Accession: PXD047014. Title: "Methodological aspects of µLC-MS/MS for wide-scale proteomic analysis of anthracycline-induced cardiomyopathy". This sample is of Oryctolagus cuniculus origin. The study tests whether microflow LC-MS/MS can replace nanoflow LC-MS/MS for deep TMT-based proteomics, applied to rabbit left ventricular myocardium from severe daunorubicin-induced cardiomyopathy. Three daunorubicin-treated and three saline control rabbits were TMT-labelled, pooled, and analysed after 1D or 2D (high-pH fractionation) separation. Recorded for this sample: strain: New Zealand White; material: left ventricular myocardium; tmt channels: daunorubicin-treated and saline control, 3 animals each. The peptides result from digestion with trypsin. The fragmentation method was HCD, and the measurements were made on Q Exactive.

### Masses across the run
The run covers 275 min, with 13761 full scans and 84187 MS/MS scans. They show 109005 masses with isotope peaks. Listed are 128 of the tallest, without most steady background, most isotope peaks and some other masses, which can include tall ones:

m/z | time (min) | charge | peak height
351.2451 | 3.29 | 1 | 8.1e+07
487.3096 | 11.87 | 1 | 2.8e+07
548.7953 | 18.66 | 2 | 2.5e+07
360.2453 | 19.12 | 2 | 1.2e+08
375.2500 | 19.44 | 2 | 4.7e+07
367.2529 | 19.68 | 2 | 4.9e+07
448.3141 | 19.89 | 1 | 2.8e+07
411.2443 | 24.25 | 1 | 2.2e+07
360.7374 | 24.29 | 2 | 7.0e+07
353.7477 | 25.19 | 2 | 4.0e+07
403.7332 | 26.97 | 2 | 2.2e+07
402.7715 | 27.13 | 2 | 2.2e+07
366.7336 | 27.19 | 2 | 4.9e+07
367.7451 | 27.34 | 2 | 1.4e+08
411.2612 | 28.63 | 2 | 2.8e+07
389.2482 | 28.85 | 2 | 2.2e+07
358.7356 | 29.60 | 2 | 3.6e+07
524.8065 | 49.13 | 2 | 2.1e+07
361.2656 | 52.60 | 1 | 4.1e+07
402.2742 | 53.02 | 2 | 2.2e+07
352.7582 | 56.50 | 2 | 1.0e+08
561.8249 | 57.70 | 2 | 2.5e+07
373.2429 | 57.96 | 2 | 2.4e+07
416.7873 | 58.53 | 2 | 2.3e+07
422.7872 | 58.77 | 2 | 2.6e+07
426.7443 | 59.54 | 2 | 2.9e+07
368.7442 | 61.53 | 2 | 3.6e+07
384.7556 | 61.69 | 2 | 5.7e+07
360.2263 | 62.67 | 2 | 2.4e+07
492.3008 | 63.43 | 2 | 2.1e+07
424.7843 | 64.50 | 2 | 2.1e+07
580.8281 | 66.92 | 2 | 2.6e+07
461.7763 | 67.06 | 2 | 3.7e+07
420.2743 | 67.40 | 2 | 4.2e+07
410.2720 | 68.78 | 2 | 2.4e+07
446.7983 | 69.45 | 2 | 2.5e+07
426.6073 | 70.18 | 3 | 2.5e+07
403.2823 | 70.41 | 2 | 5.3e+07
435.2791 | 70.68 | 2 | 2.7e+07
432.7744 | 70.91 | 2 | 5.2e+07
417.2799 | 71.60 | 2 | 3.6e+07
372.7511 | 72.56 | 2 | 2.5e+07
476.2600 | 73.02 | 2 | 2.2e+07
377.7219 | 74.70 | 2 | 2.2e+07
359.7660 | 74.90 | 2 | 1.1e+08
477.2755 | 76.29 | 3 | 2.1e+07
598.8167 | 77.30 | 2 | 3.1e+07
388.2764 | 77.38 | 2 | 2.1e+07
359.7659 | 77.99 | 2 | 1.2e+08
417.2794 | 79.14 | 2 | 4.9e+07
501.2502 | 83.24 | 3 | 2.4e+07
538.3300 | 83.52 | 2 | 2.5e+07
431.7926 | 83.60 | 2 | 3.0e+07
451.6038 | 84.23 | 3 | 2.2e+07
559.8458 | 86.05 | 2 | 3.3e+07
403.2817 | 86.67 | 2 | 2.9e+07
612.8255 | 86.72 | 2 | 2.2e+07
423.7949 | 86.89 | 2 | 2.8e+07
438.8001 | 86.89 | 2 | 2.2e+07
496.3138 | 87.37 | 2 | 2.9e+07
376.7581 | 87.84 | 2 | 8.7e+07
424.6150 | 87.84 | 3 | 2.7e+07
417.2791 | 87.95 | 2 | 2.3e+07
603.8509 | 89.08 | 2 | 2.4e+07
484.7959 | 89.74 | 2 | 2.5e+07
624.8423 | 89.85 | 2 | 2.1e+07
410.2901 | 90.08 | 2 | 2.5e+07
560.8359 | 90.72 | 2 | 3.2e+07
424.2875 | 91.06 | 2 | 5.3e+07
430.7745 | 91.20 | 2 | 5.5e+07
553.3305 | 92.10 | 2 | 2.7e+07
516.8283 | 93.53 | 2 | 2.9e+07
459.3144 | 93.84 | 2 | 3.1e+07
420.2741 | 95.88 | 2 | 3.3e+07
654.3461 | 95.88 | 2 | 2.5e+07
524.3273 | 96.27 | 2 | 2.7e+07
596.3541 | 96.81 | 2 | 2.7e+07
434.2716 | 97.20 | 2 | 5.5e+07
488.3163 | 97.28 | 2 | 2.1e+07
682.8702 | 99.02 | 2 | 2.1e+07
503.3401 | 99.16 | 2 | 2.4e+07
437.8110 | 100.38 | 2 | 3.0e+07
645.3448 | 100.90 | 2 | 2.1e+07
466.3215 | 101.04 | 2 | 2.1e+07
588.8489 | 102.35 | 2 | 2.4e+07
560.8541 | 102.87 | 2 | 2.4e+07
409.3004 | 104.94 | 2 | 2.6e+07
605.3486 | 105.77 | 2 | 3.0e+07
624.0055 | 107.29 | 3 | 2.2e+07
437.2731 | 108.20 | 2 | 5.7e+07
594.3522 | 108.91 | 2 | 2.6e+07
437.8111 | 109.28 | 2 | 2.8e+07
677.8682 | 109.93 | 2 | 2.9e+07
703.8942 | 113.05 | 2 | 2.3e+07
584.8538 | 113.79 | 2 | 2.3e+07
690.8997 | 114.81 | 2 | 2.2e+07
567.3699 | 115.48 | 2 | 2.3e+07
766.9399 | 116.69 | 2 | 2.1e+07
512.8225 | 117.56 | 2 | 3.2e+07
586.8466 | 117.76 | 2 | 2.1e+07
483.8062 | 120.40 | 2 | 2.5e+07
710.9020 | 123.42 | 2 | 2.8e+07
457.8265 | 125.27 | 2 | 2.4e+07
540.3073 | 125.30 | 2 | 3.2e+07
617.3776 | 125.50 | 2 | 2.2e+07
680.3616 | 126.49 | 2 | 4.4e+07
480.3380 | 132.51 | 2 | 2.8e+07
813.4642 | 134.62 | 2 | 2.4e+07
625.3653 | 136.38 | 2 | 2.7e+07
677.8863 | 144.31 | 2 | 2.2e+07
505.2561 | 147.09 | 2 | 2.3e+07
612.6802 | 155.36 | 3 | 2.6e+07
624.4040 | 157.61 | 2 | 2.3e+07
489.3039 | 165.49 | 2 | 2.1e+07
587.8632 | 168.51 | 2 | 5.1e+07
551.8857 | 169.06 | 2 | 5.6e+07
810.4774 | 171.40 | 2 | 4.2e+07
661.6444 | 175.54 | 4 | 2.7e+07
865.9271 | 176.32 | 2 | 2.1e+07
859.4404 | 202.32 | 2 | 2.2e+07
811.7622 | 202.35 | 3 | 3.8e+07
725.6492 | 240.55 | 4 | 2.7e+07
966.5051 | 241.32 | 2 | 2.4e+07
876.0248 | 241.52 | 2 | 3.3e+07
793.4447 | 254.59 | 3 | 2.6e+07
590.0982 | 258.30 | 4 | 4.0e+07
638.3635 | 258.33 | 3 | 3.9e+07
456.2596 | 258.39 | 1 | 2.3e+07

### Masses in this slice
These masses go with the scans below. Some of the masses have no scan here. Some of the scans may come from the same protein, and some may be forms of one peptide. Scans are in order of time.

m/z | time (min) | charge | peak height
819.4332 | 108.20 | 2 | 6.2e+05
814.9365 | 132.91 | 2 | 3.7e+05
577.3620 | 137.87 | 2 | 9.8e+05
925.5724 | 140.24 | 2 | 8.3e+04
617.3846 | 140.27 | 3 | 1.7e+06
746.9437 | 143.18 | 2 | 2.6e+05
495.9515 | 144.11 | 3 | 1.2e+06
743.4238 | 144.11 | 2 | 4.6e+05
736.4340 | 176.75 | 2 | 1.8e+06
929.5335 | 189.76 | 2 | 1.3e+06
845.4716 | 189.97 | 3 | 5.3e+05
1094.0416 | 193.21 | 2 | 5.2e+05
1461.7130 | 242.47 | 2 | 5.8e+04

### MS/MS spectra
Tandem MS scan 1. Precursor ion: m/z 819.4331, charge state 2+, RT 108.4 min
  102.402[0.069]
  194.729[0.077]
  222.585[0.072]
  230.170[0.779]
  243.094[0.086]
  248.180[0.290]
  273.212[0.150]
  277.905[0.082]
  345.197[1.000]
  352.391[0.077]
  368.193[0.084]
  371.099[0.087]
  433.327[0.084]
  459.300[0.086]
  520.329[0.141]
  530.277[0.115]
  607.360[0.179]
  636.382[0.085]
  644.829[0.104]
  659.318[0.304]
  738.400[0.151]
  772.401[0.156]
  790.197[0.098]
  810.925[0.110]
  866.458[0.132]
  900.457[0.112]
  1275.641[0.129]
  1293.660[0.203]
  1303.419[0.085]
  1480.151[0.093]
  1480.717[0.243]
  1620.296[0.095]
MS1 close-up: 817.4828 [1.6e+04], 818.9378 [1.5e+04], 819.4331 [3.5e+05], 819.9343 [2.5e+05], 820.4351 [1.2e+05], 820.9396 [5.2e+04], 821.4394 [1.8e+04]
Candidate: [TMT6plex]-N[Deamidated]GQEIQMSGSK[TMT6plex]
P(correct): 99%
Next best: none
Ion assignments: 230.17 -> whole tag, 345.20 -> b1, 520.33 -> y3, 530.28 -> b3, 607.36 -> y4, 659.32 -> b4, 738.40 -> y5, 772.40 -> b5, 810.93 -> precursor-NH3^2+, 866.46 -> y6, 900.46 -> b6, 1275.64 -> y10-H2O, 1293.66 -> y10

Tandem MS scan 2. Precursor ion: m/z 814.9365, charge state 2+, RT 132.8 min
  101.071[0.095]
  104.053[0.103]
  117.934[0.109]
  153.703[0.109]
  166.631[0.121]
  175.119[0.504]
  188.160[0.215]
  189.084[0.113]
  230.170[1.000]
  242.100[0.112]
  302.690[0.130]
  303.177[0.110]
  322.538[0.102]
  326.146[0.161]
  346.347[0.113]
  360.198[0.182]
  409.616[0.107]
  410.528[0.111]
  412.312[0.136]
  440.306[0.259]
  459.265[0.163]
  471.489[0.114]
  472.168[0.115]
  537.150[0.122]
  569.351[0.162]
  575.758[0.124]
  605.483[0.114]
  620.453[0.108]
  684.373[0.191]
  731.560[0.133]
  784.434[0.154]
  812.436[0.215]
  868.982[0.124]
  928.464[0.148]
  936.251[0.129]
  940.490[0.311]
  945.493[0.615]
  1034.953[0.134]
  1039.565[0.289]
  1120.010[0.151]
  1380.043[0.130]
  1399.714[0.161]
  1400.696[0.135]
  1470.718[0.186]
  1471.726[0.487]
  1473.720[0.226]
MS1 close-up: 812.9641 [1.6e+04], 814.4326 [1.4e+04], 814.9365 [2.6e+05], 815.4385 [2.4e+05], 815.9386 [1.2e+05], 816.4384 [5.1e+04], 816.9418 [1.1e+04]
Candidate: [TMT6plex]-PLEDQQVMVGQR
P(correct): 99%
Next best: none
Ion assignments: 101.07 -> imm. Q, 104.05 -> imm. M, 175.12 -> y1, 230.17 -> whole tag, 303.18 -> y2, 360.20 -> y3, 412.31 -> a2, 440.31 -> b2, 459.27 -> y4, 569.35 -> b3, 684.37 -> b4, 784.43 -> a5, 812.44 -> b5, 928.46 -> y8-NH3, 940.49 -> b6, 945.49 -> y8, 1039.57 -> b7

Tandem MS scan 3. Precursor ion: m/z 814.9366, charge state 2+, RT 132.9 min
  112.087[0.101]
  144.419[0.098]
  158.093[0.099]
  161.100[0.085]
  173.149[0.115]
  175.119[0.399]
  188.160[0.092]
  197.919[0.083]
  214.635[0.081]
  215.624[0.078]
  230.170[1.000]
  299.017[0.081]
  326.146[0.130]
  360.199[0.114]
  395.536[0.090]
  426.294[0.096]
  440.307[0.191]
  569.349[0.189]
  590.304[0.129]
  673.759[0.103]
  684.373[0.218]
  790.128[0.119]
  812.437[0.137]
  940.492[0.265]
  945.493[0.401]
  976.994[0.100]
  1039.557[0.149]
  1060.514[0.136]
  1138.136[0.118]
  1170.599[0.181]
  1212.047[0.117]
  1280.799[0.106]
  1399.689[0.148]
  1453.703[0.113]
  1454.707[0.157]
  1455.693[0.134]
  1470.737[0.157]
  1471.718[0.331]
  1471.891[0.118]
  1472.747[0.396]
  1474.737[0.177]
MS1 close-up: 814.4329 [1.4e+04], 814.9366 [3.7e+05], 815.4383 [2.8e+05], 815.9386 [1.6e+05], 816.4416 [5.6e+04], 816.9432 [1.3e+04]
Same precursor as scan 2 and at about the same time. Recurring here: that scan's b3, b4, b5, b6, b7, y1, y3 and y8.
Candidate: [TMT6plex]-PLEDQQVMVGQR
P(correct): 99%
Next best: none
Ion assignments: 112.09 -> imm. R-NH3, 158.09 -> y1-NH3, 175.12 -> y1, 230.17 -> whole tag, 360.20 -> y3, 440.31 -> b2, 569.35 -> b3, 590.30 -> y5, 684.37 -> b4, 812.44 -> b5, 940.49 -> b6, 945.49 -> y8, 1039.56 -> b7, 1060.51 -> y9, 1170.60 -> b8

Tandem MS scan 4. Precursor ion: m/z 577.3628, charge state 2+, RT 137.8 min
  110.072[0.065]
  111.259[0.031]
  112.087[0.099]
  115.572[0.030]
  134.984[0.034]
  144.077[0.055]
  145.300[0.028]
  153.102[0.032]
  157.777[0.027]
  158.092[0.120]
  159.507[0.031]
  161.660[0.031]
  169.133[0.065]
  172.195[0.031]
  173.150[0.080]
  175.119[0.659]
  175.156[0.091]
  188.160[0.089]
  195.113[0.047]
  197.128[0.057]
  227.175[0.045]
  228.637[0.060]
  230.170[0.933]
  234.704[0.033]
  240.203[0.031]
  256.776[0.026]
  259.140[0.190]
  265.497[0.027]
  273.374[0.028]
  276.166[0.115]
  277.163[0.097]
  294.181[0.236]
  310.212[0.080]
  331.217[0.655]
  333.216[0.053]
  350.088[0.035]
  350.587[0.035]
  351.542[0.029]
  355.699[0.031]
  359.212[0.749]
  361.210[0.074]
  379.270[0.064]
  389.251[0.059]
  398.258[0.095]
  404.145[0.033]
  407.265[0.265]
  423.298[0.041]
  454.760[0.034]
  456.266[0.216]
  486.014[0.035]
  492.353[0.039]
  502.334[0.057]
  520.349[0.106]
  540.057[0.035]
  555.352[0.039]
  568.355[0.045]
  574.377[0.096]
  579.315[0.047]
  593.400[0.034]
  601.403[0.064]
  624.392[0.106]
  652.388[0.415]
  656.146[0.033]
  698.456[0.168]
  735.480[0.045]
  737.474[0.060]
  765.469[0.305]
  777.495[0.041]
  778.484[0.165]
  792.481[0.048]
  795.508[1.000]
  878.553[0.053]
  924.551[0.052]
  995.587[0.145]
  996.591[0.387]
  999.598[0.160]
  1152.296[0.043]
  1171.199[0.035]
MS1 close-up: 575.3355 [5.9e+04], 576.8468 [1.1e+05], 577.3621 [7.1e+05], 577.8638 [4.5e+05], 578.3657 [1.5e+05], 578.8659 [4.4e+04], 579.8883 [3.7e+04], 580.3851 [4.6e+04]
Candidate: [TMT6plex]-EPPVLITR
P(correct): 99%
Next best: none
Ion assignments: 112.09 -> imm. R-NH3, 158.09 -> y1-NH3, 169.13 -> internal PV-CO, 175.12 -> y1, 195.11 -> internal PP, 197.13 -> internal PV, 227.18 -> internal LI, 230.17 -> whole tag, 259.14 -> y2-NH3, 276.17 -> y2, 294.18 -> internal PPV, 310.21 -> internal PVL, 331.22 -> a1, 359.21 -> b1, 389.25 -> y3, 398.26 -> y7^2+, 407.27 -> internal PPVL, 423.30 -> internal PVLI, 456.27 -> b2, 502.33 -> y4, 520.35 -> internal PPVLI, 568.36 -> precursor-H2O^2+, 601.40 -> y5, 624.39 -> a4, 652.39 -> b4, 698.46 -> y6, 737.47 -> a5, 765.47 -> b5, 777.50 -> y7-H2O, 778.48 -> y7-NH3, 795.51 -> y7, 878.55 -> b6

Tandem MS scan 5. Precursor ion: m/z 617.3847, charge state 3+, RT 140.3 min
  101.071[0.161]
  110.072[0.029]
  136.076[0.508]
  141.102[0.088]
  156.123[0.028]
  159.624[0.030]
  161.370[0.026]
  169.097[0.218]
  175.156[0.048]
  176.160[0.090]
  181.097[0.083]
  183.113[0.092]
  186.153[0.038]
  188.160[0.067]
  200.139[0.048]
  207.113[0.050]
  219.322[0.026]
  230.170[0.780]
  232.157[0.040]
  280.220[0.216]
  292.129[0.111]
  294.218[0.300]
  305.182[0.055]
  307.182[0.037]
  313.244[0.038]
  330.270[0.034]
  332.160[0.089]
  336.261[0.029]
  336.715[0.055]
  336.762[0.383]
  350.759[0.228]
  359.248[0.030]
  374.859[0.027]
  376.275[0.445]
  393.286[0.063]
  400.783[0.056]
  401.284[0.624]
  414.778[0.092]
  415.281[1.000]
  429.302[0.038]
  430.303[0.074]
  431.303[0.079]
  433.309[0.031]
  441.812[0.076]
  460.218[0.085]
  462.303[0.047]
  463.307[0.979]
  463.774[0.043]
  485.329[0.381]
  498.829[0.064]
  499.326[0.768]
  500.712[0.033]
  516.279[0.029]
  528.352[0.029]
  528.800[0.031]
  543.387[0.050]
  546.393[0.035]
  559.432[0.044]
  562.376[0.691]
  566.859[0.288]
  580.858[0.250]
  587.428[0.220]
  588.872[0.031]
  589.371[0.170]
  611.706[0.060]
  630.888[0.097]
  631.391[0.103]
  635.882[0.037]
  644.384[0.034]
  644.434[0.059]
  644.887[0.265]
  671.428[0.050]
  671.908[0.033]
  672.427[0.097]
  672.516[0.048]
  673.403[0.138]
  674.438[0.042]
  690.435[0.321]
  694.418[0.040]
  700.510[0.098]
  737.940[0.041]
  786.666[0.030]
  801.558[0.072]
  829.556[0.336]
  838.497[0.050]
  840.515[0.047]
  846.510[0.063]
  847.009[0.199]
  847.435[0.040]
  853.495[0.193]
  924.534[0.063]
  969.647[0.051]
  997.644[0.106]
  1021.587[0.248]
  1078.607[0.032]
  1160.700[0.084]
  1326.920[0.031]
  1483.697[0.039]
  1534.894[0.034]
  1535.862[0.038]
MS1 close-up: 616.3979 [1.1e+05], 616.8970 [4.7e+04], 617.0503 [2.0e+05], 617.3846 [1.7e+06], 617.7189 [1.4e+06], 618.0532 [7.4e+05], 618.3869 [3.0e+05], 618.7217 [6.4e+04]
Candidate: [TMT6plex]-K[TMT6plex]LEPAYQVSK[TMT6plex]
P(correct): 99%
Next best: none
Ion assignments: 101.07 -> imm. Q, 136.08 -> imm. Y, 141.10 -> internal PA-CO, 169.10 -> internal PA, 230.17 -> whole tag, 232.16 -> y2^2+, 292.13 -> internal YQ, 294.22 -> b1^2+, 332.16 -> internal PAY, 336.72 -> y4-H2O^2+, 350.76 -> b2^2+, 359.25 -> y1-NH3, 376.28 -> y1, 415.28 -> b3^2+, 460.22 -> internal PAYQ, 463.31 -> y2, 499.33 -> b5^2+, 559.43 -> a1, 562.38 -> y3, 580.86 -> b6^2+, 587.43 -> b1, 611.71 -> precursor-NH3^3+, 635.88 -> b7-H2O^2+, 644.89 -> b7^2+, 672.43 -> y4-H2O, 672.52 -> a2, 673.40 -> y4-NH3, 690.44 -> y4, 694.42 -> b8^2+, 700.51 -> b2, 737.94 -> b9^2+, 801.56 -> a3, 829.56 -> b3, 853.50 -> y5, 924.53 -> y6, 969.65 -> a5, 997.64 -> b5, 1021.59 -> y7, 1160.70 -> b6

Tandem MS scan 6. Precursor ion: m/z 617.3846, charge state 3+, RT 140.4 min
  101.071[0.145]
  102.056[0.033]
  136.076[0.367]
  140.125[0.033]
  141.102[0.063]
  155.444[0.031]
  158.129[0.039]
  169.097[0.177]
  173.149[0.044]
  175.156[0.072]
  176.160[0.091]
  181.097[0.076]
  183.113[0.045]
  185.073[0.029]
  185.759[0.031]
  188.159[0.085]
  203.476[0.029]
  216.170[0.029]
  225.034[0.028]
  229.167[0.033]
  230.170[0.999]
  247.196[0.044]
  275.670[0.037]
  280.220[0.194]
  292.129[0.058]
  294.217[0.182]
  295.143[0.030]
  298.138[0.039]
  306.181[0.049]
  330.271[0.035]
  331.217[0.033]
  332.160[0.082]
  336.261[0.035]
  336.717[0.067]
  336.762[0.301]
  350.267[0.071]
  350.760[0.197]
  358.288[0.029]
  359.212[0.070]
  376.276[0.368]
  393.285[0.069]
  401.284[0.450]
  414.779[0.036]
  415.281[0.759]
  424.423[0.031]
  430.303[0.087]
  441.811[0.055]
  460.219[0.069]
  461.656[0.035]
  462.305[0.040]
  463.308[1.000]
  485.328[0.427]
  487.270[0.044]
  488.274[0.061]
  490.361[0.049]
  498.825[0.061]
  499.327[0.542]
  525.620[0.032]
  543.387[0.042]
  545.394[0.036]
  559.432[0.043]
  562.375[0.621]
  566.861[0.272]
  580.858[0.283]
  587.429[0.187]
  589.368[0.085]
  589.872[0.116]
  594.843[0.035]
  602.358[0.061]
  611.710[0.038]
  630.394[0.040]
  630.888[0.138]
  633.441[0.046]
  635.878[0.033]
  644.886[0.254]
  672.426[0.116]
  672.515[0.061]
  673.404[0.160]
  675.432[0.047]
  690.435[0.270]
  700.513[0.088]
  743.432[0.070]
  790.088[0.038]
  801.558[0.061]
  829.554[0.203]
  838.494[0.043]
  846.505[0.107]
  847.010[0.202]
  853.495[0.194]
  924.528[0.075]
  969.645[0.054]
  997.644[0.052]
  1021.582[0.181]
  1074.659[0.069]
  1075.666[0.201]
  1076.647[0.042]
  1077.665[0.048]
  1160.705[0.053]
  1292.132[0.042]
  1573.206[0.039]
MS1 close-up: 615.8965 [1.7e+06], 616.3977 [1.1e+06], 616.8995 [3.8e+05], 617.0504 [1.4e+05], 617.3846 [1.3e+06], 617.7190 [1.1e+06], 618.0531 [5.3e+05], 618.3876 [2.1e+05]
The same precursor as scan 5 and at about the same time. Recurring here: that scan's b7^2+, y1, y2, y3, y4, y5, y6 and y7.
Candidate: [TMT6plex]-K[TMT6plex]LEPAYQVSK[TMT6plex]
P(correct): 99%
Next best: none
Ion assignments: 101.07 -> imm. Q, 102.06 -> imm. E, 136.08 -> imm. Y, 141.10 -> internal PA-CO, 169.10 -> internal PA, 230.17 -> whole tag, 292.13 -> internal YQ, 294.22 -> b1^2+, 298.14 -> internal EPA, 332.16 -> internal PAY, 336.72 -> y4-H2O^2+, 350.76 -> b2^2+, 376.28 -> y1, 415.28 -> b3^2+, 460.22 -> internal PAYQ, 463.31 -> y2, 499.33 -> b5^2+, 559.43 -> a1, 562.38 -> y3, 580.86 -> b6^2+, 587.43 -> b1, 611.71 -> precursor-NH3^3+, 635.88 -> b7-H2O^2+, 644.89 -> b7^2+, 672.43 -> y4-H2O, 672.52 -> a2, 673.40 -> y4-NH3, 690.44 -> y4, 700.51 -> b2, 801.56 -> a3, 829.55 -> b3, 853.50 -> y5, 924.53 -> y6, 969.65 -> a5, 997.64 -> b5, 1021.58 -> y7, 1160.71 -> b6

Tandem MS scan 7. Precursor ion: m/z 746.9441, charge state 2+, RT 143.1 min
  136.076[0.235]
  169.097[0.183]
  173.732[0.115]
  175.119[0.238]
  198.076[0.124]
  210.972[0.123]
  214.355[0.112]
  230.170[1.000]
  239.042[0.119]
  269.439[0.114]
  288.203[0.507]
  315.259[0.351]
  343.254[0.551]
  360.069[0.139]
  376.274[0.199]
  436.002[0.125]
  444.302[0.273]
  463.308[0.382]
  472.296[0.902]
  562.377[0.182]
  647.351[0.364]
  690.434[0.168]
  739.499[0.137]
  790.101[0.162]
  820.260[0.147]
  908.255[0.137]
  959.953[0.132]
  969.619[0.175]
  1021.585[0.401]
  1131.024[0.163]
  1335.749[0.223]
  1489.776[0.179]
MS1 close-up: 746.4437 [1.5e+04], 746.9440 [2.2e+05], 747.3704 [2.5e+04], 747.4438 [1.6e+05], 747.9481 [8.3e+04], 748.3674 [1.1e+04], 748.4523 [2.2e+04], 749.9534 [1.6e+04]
Against scan 6, this peptide measures about 357.26 Da lighter. The peaks in common include that scan's y1, y2, y3, y4 and y7. Moved by the same mass: scan 6's b2 to 343.25 (b1 here), b3 to 472.30 (b2 here).
Candidate: [TMT6plex]-LEPAYQVSK[TMT6plex]
P(correct): 99%
Next best: none
Ion assignments: 136.08 -> imm. Y, 169.10 -> internal PA, 230.17 -> whole tag, 315.26 -> a1, 343.25 -> b1, 376.27 -> y1, 444.30 -> a2, 463.31 -> y2, 472.30 -> b2, 562.38 -> y3, 690.43 -> y4, 1021.59 -> y7

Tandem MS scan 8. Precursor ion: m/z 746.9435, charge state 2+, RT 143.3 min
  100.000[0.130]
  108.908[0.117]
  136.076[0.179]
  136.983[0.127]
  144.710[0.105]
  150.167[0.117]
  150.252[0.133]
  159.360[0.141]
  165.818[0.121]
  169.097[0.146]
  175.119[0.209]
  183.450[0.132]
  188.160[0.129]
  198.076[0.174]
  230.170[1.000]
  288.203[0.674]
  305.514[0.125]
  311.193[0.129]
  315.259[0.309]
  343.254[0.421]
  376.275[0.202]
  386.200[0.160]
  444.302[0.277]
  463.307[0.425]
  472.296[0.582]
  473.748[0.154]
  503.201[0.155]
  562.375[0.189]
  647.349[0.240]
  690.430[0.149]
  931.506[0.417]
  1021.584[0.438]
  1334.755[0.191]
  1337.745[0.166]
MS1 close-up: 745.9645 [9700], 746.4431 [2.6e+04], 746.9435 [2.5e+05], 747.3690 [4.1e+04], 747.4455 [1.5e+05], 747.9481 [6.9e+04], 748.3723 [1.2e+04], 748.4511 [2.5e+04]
The same precursor as scan 7 and at about the same time. The peaks in common include scan 7's b1, b2, y1, y2, y3, y4 and y7.
Candidate: [TMT6plex]-LEPAYQVSK[TMT6plex]
P(correct): 99%
Next best: none
Ion assignments: 136.08 -> imm. Y, 169.10 -> internal PA, 230.17 -> whole tag, 315.26 -> a1, 343.25 -> b1, 376.28 -> y1, 444.30 -> a2, 463.31 -> y2, 472.30 -> b2, 562.38 -> y3, 690.43 -> y4, 931.51 -> b6, 1021.58 -> y7

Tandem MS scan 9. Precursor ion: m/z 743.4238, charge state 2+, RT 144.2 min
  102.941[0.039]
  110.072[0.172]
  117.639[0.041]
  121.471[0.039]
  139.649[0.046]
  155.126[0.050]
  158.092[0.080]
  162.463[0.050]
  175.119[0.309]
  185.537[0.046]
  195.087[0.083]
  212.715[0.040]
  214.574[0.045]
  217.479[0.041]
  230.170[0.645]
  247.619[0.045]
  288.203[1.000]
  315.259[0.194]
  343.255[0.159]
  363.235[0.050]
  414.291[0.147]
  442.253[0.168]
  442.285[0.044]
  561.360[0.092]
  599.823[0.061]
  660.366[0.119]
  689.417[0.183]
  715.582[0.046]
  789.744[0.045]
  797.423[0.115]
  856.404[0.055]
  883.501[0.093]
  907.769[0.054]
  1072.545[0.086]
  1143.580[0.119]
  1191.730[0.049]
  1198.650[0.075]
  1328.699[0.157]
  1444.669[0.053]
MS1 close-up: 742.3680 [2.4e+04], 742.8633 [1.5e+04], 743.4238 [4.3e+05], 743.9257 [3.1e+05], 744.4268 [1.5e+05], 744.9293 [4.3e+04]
Candidate: [TMT6plex]-IAFQHGVTDLR
P(correct): 99%
Next best: none
Ion assignments: 110.07 -> imm. H, 158.09 -> y1-NH3, 175.12 -> y1, 195.09 -> internal HG, 230.17 -> whole tag, 288.20 -> y2, 315.26 -> a1, 343.26 -> b1, 414.29 -> b2, 442.25 -> b6^2+, 561.36 -> b3, 599.82 -> b9^2+, 660.37 -> y6, 689.42 -> b4, 797.42 -> y7, 883.50 -> b6, 1072.55 -> y9, 1143.58 -> y10, 1198.65 -> b9

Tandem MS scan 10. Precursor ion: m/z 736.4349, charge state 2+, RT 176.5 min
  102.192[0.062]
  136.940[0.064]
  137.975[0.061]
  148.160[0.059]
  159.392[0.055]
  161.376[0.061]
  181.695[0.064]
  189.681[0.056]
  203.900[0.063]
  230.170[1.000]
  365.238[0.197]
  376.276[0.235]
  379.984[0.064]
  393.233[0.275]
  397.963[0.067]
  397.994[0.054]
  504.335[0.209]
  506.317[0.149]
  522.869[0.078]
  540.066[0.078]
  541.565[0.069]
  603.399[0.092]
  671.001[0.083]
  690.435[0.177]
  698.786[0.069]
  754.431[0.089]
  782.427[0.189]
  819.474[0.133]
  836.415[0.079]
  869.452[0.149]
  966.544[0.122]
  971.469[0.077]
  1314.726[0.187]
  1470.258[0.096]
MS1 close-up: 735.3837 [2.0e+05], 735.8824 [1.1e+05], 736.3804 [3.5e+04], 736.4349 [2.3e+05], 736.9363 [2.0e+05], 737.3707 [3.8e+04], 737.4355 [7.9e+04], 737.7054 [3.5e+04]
Candidate: [TMT6plex]-YIFESVGAK[TMT6plex]
P(correct): 99%
Next best: none
Ion assignments: 230.17 -> whole tag, 365.24 -> a1, 376.28 -> y1, 393.23 -> b1, 504.34 -> y3, 506.32 -> b2, 603.40 -> y4, 690.44 -> y5, 754.43 -> a4, 782.43 -> b4, 819.47 -> y6, 869.45 -> b5, 966.54 -> y7

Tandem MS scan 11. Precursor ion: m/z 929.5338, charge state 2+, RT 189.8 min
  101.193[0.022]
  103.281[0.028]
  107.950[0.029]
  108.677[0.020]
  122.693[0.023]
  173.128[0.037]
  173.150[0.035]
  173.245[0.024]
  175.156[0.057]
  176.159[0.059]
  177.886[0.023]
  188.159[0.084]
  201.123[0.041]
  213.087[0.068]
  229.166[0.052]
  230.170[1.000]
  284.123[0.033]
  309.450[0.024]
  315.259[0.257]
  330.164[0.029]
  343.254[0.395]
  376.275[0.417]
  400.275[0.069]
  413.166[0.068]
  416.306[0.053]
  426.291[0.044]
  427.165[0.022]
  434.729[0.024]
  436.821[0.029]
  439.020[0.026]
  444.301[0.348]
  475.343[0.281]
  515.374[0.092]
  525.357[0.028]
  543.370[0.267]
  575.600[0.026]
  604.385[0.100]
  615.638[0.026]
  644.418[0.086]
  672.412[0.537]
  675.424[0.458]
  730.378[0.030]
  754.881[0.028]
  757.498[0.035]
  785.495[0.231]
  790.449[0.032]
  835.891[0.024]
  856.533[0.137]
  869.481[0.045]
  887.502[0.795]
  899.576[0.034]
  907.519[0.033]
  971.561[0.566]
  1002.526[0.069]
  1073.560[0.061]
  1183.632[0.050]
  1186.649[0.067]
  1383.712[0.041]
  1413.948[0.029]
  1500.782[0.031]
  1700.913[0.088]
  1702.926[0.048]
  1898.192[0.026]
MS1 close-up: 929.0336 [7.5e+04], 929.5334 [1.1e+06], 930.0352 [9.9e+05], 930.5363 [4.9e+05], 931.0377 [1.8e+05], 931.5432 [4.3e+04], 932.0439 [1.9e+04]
Candidate: [TMT6plex]-LTVELADPDAEVK[TMT6plex]
P(correct): 99%
Next best: none
Ion assignments: 173.13 -> internal TV-CO, 201.12 -> internal TV, 213.09 -> internal DP, 230.17 -> whole tag, 284.12 -> internal ADP, 315.26 -> a1, 330.16 -> internal TVE, 343.25 -> b1, 376.28 -> y1, 413.17 -> internal PDAE, 416.31 -> a2, 426.29 -> b2-H2O, 444.30 -> b2, 475.34 -> y2, 515.37 -> a3, 525.36 -> b3-H2O, 543.37 -> b3, 604.39 -> y3, 644.42 -> a4, 672.41 -> b4, 675.42 -> y4, 757.50 -> a5, 785.50 -> b5, 790.45 -> y5, 856.53 -> b6, 887.50 -> y6, 971.56 -> b7, 1002.53 -> y7, 1073.56 -> y8, 1183.63 -> b9, 1186.65 -> y9, 1383.71 -> b11

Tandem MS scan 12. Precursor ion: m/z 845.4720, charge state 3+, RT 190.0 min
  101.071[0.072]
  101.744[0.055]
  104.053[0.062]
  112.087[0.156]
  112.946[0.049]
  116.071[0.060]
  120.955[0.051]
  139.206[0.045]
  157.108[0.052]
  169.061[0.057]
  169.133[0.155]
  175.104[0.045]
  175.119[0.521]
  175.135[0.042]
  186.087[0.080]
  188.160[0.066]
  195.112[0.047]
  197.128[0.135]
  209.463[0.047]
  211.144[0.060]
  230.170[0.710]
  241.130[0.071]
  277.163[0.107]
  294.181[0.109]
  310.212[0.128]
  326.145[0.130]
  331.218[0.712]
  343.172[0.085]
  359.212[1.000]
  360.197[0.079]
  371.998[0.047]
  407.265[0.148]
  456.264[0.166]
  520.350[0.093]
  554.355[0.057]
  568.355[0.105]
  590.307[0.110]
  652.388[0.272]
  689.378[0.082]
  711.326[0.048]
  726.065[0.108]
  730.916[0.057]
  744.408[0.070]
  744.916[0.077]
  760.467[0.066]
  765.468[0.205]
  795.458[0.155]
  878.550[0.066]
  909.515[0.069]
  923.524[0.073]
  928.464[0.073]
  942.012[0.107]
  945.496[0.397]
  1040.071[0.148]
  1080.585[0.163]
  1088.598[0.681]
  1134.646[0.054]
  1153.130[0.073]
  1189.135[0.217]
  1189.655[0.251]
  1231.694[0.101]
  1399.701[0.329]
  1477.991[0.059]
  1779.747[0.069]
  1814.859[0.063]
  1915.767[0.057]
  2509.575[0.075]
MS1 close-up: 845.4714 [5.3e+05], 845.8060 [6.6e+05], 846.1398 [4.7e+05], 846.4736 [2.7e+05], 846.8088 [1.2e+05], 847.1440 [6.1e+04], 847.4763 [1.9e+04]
Against scan 3, this peptide measures about 905.54 Da heavier. The peaks in common include that scan's y1, y3, y5 and y8.
Candidate: [TMT6plex]-EPPVLITRPLEDQQVMVGQR
P(correct): 99%
Next best: none
Ion assignments: 101.07 -> imm. Q, 104.05 -> imm. M, 112.09 -> imm. R-NH3, 157.11 -> y1-H2O, 169.13 -> internal PV-CO, 175.12 -> y1, 186.09 -> internal GQ, 195.11 -> internal PP, 197.13 -> internal PV, 211.14 -> internal PL, 230.17 -> whole tag, 294.18 -> internal PPV, 310.21 -> internal PVL, 331.22 -> a1, 343.17 -> y3-NH3, 359.21 -> b1, 360.20 -> y3, 407.27 -> internal PPVL, 456.26 -> b2, 520.35 -> internal PPVLI, 568.36 -> b8^2+, 590.31 -> y5, 652.39 -> b4, 689.38 -> y6, 711.33 -> internal PLEDQQ, 726.07 -> y19^3+, 765.47 -> b5, 795.46 -> b12^2+, 878.55 -> b6, 923.52 -> b14^2+, 928.46 -> y8-NH3, 942.01 -> y16^2+, 945.50 -> y8, 1040.07 -> y18^2+, 1088.60 -> y19^2+, 1399.70 -> y12

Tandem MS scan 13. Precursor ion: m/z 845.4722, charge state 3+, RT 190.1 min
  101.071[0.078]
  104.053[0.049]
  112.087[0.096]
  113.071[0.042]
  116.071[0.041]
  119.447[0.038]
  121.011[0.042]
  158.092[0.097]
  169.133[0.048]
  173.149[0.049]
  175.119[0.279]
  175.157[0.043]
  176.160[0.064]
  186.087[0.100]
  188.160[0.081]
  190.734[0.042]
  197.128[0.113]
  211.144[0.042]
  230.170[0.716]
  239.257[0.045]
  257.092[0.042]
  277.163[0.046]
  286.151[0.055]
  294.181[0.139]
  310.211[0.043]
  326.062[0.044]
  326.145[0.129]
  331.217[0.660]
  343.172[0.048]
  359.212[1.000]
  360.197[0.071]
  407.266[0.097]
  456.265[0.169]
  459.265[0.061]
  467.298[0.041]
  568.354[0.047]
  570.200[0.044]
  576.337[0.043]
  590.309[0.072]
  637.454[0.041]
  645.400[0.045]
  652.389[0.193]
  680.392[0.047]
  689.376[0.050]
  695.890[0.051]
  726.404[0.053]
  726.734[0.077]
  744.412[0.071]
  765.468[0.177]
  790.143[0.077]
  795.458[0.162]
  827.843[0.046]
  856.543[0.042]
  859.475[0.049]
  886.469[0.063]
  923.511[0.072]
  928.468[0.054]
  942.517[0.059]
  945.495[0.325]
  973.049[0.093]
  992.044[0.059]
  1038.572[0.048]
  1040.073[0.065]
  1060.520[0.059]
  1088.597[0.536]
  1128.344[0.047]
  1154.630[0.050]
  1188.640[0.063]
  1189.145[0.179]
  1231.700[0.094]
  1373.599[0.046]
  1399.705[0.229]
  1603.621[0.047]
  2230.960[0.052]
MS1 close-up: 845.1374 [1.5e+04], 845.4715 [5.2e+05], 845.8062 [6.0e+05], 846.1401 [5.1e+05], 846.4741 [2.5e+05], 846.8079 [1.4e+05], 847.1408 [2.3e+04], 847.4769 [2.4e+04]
The same precursor as scan 12 and at about the same time. The peaks in common include that scan's y1, y3, y5, y6, y8, y12, y18^2+ and y19^2+.
Candidate: [TMT6plex]-EPPVLITRPLEDQQVMVGQR
P(correct): 99%
Next best: none
Ion assignments: 101.07 -> imm. Q, 104.05 -> imm. M, 112.09 -> imm. R-NH3, 158.09 -> y1-NH3, 169.13 -> internal PV-CO, 175.12 -> y1, 186.09 -> internal GQ, 197.13 -> internal PV, 211.14 -> internal PL, 230.17 -> whole tag, 286.15 -> y2-NH3, 294.18 -> internal PPV, 310.21 -> internal PVL, 331.22 -> a1, 343.17 -> y3-NH3, 359.21 -> b1, 360.20 -> y3, 407.27 -> internal PPVL, 456.27 -> b2, 459.27 -> y4, 568.35 -> b8^2+, 590.31 -> y5, 652.39 -> b4, 689.38 -> y6, 765.47 -> b5, 795.46 -> b12^2+, 859.48 -> b13^2+, 923.51 -> b14^2+, 928.47 -> y8-NH3, 945.50 -> y8, 973.05 -> b15^2+, 1038.57 -> b16^2+, 1040.07 -> y18^2+, 1060.52 -> y9, 1088.60 -> y19^2+, 1399.71 -> y12

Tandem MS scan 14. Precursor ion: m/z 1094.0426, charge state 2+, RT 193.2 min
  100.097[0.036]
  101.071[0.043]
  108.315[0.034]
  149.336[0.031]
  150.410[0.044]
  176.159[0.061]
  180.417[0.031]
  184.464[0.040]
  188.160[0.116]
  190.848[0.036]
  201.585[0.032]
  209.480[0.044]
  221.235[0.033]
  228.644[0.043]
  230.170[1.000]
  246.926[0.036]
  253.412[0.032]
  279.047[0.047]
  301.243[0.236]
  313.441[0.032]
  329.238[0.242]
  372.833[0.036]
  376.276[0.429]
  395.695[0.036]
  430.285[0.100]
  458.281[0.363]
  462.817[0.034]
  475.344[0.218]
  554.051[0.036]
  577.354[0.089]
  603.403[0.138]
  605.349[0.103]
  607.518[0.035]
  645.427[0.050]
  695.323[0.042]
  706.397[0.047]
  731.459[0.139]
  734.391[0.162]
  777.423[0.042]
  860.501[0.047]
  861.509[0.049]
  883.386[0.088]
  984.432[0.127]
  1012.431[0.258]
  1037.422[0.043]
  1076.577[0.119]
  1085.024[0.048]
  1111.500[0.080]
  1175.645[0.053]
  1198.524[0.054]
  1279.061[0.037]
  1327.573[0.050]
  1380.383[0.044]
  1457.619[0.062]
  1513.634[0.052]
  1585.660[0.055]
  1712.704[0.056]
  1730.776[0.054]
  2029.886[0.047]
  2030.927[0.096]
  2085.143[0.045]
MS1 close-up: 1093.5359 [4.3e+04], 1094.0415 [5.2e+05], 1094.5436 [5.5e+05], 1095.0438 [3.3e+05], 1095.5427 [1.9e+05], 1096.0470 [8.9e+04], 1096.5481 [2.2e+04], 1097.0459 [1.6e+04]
Candidate: [TMT6plex]-VEFEC[Methylthio]EVSEEGAQVK[TMT6plex]
P(correct): 99%
Next best: none
Ion assignments: 101.07 -> imm. Q, 230.17 -> whole tag, 279.05 -> internal EC[Methylthio], 301.24 -> a1, 329.24 -> b1, 376.28 -> y1, 430.29 -> a2, 458.28 -> b2, 475.34 -> y2, 577.35 -> a3, 603.40 -> y3, 605.35 -> b3, 706.40 -> a4, 731.46 -> y5, 734.39 -> b4, 860.50 -> y6, 861.51 -> y6 M+1, 883.39 -> b5, 984.43 -> a6, 1012.43 -> b6, 1076.58 -> y8, 1085.02 -> precursor-H2O^2+, 1111.50 -> b7, 1175.65 -> y9, 1198.52 -> b8, 1327.57 -> b9, 1513.63 -> b11

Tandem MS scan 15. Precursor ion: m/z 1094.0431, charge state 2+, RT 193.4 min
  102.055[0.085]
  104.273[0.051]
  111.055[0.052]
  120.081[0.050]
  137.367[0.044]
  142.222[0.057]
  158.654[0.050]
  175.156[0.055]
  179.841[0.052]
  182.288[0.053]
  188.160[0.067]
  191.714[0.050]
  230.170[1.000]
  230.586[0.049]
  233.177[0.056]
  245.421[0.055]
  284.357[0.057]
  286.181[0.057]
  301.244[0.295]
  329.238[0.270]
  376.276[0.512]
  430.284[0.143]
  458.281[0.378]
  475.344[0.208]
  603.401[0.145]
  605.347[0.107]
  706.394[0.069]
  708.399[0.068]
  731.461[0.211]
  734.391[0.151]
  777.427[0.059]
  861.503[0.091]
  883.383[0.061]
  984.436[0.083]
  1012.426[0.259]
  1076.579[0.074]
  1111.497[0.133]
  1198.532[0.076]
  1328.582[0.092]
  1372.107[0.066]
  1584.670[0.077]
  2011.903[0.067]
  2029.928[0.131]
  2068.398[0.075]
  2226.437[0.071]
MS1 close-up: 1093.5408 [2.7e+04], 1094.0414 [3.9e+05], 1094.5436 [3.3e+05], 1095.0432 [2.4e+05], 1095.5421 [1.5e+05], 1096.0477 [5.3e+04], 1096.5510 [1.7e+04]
The same precursor as scan 14 and at about the same time. Recurring here: that scan's b6, b7, b8, y1, y2, y3, y5 and y8.
Candidate: [TMT6plex]-VEFEC[Methylthio]EVSEEGAQVK[TMT6plex]
P(correct): 99%
Next best: none
Ion assignments: 102.06 -> imm. E, 120.08 -> imm. F, 230.17 -> whole tag, 301.24 -> a1, 329.24 -> b1, 376.28 -> y1, 430.28 -> a2, 458.28 -> b2, 475.34 -> y2, 603.40 -> y3, 605.35 -> b3, 706.39 -> a4, 731.46 -> y5, 734.39 -> b4, 883.38 -> b5, 984.44 -> a6, 1012.43 -> b6, 1076.58 -> y8, 1111.50 -> b7, 1198.53 -> b8, 1584.67 -> b12

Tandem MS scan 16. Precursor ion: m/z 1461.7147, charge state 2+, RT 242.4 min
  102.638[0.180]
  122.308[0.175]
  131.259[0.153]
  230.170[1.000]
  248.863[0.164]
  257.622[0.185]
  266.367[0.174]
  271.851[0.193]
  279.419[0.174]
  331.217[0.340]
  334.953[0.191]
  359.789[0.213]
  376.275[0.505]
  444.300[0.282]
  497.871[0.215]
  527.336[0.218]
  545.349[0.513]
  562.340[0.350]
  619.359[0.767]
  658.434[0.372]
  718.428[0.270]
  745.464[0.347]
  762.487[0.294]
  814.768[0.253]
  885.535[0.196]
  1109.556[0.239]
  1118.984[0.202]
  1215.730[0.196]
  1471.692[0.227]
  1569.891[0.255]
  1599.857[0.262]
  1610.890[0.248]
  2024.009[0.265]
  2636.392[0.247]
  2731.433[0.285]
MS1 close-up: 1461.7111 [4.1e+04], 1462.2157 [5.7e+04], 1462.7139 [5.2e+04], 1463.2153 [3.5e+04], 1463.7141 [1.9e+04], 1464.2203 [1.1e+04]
Candidate: [TMT6plex]-TLTISQC[Methylthio]SLADDAAYQC[Methylthio]VVGGEK[TMT6plex]
P(correct): 90%
Next best: none
Ion assignments: 230.17 -> whole tag, 331.22 -> b1, 376.28 -> y1, 444.30 -> b2, 527.34 -> b3-H2O, 545.35 -> b3, 562.34 -> y3, 619.36 -> y4, 658.43 -> b4, 718.43 -> y5, 745.46 -> b5, 1109.56 -> b8

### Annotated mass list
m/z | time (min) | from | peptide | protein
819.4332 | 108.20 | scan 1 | [TMT6plex]-N[Deamidated]GQEIQMSGSK[TMT6plex] | MYBPC3
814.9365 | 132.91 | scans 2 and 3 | [TMT6plex]-PLEDQQVMVGQR | MYBPC3
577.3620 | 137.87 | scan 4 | [TMT6plex]-EPPVLITR | MYBPC3
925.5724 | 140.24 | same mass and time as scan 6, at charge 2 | [TMT6plex]-K[TMT6plex]LEPAYQVSK[TMT6plex] | MYBPC3
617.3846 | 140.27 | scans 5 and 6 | [TMT6plex]-K[TMT6plex]LEPAYQVSK[TMT6plex] | MYBPC3
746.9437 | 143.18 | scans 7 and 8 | [TMT6plex]-LEPAYQVSK[TMT6plex] | MYBPC3
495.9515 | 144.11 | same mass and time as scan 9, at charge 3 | [TMT6plex]-IAFQHGVTDLR | MYBPC3
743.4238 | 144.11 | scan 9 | [TMT6plex]-IAFQHGVTDLR | MYBPC3
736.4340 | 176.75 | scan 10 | [TMT6plex]-YIFESVGAK[TMT6plex] | MYBPC3
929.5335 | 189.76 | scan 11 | [TMT6plex]-LTVELADPDAEVK[TMT6plex] | MYBPC3
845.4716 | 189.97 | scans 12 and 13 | [TMT6plex]-EPPVLITRPLEDQQVMVGQR | MYBPC3
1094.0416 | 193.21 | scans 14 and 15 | [TMT6plex]-VEFEC[Methylthio]EVSEEGAQVK[TMT6plex] | MYBPC3
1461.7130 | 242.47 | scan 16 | [TMT6plex]-TLTISQC[Methylthio]SLADDAAYQC[Methylthio]VVGGEK[TMT6plex] | MYBPC3

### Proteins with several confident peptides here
- Scans 1, 2, 3, 4, 5, 6, 7, 8, 9, 10, 11, 12, 13, 14, 15 and 16: 11 peptides of Myosin-binding protein C, cardiac-type (MYBPC3, A0A5F9C885). These scans cover residues 337-347, 369-378, 384-396, 400-419, 421-443 and 452-486 of its 1250 residues.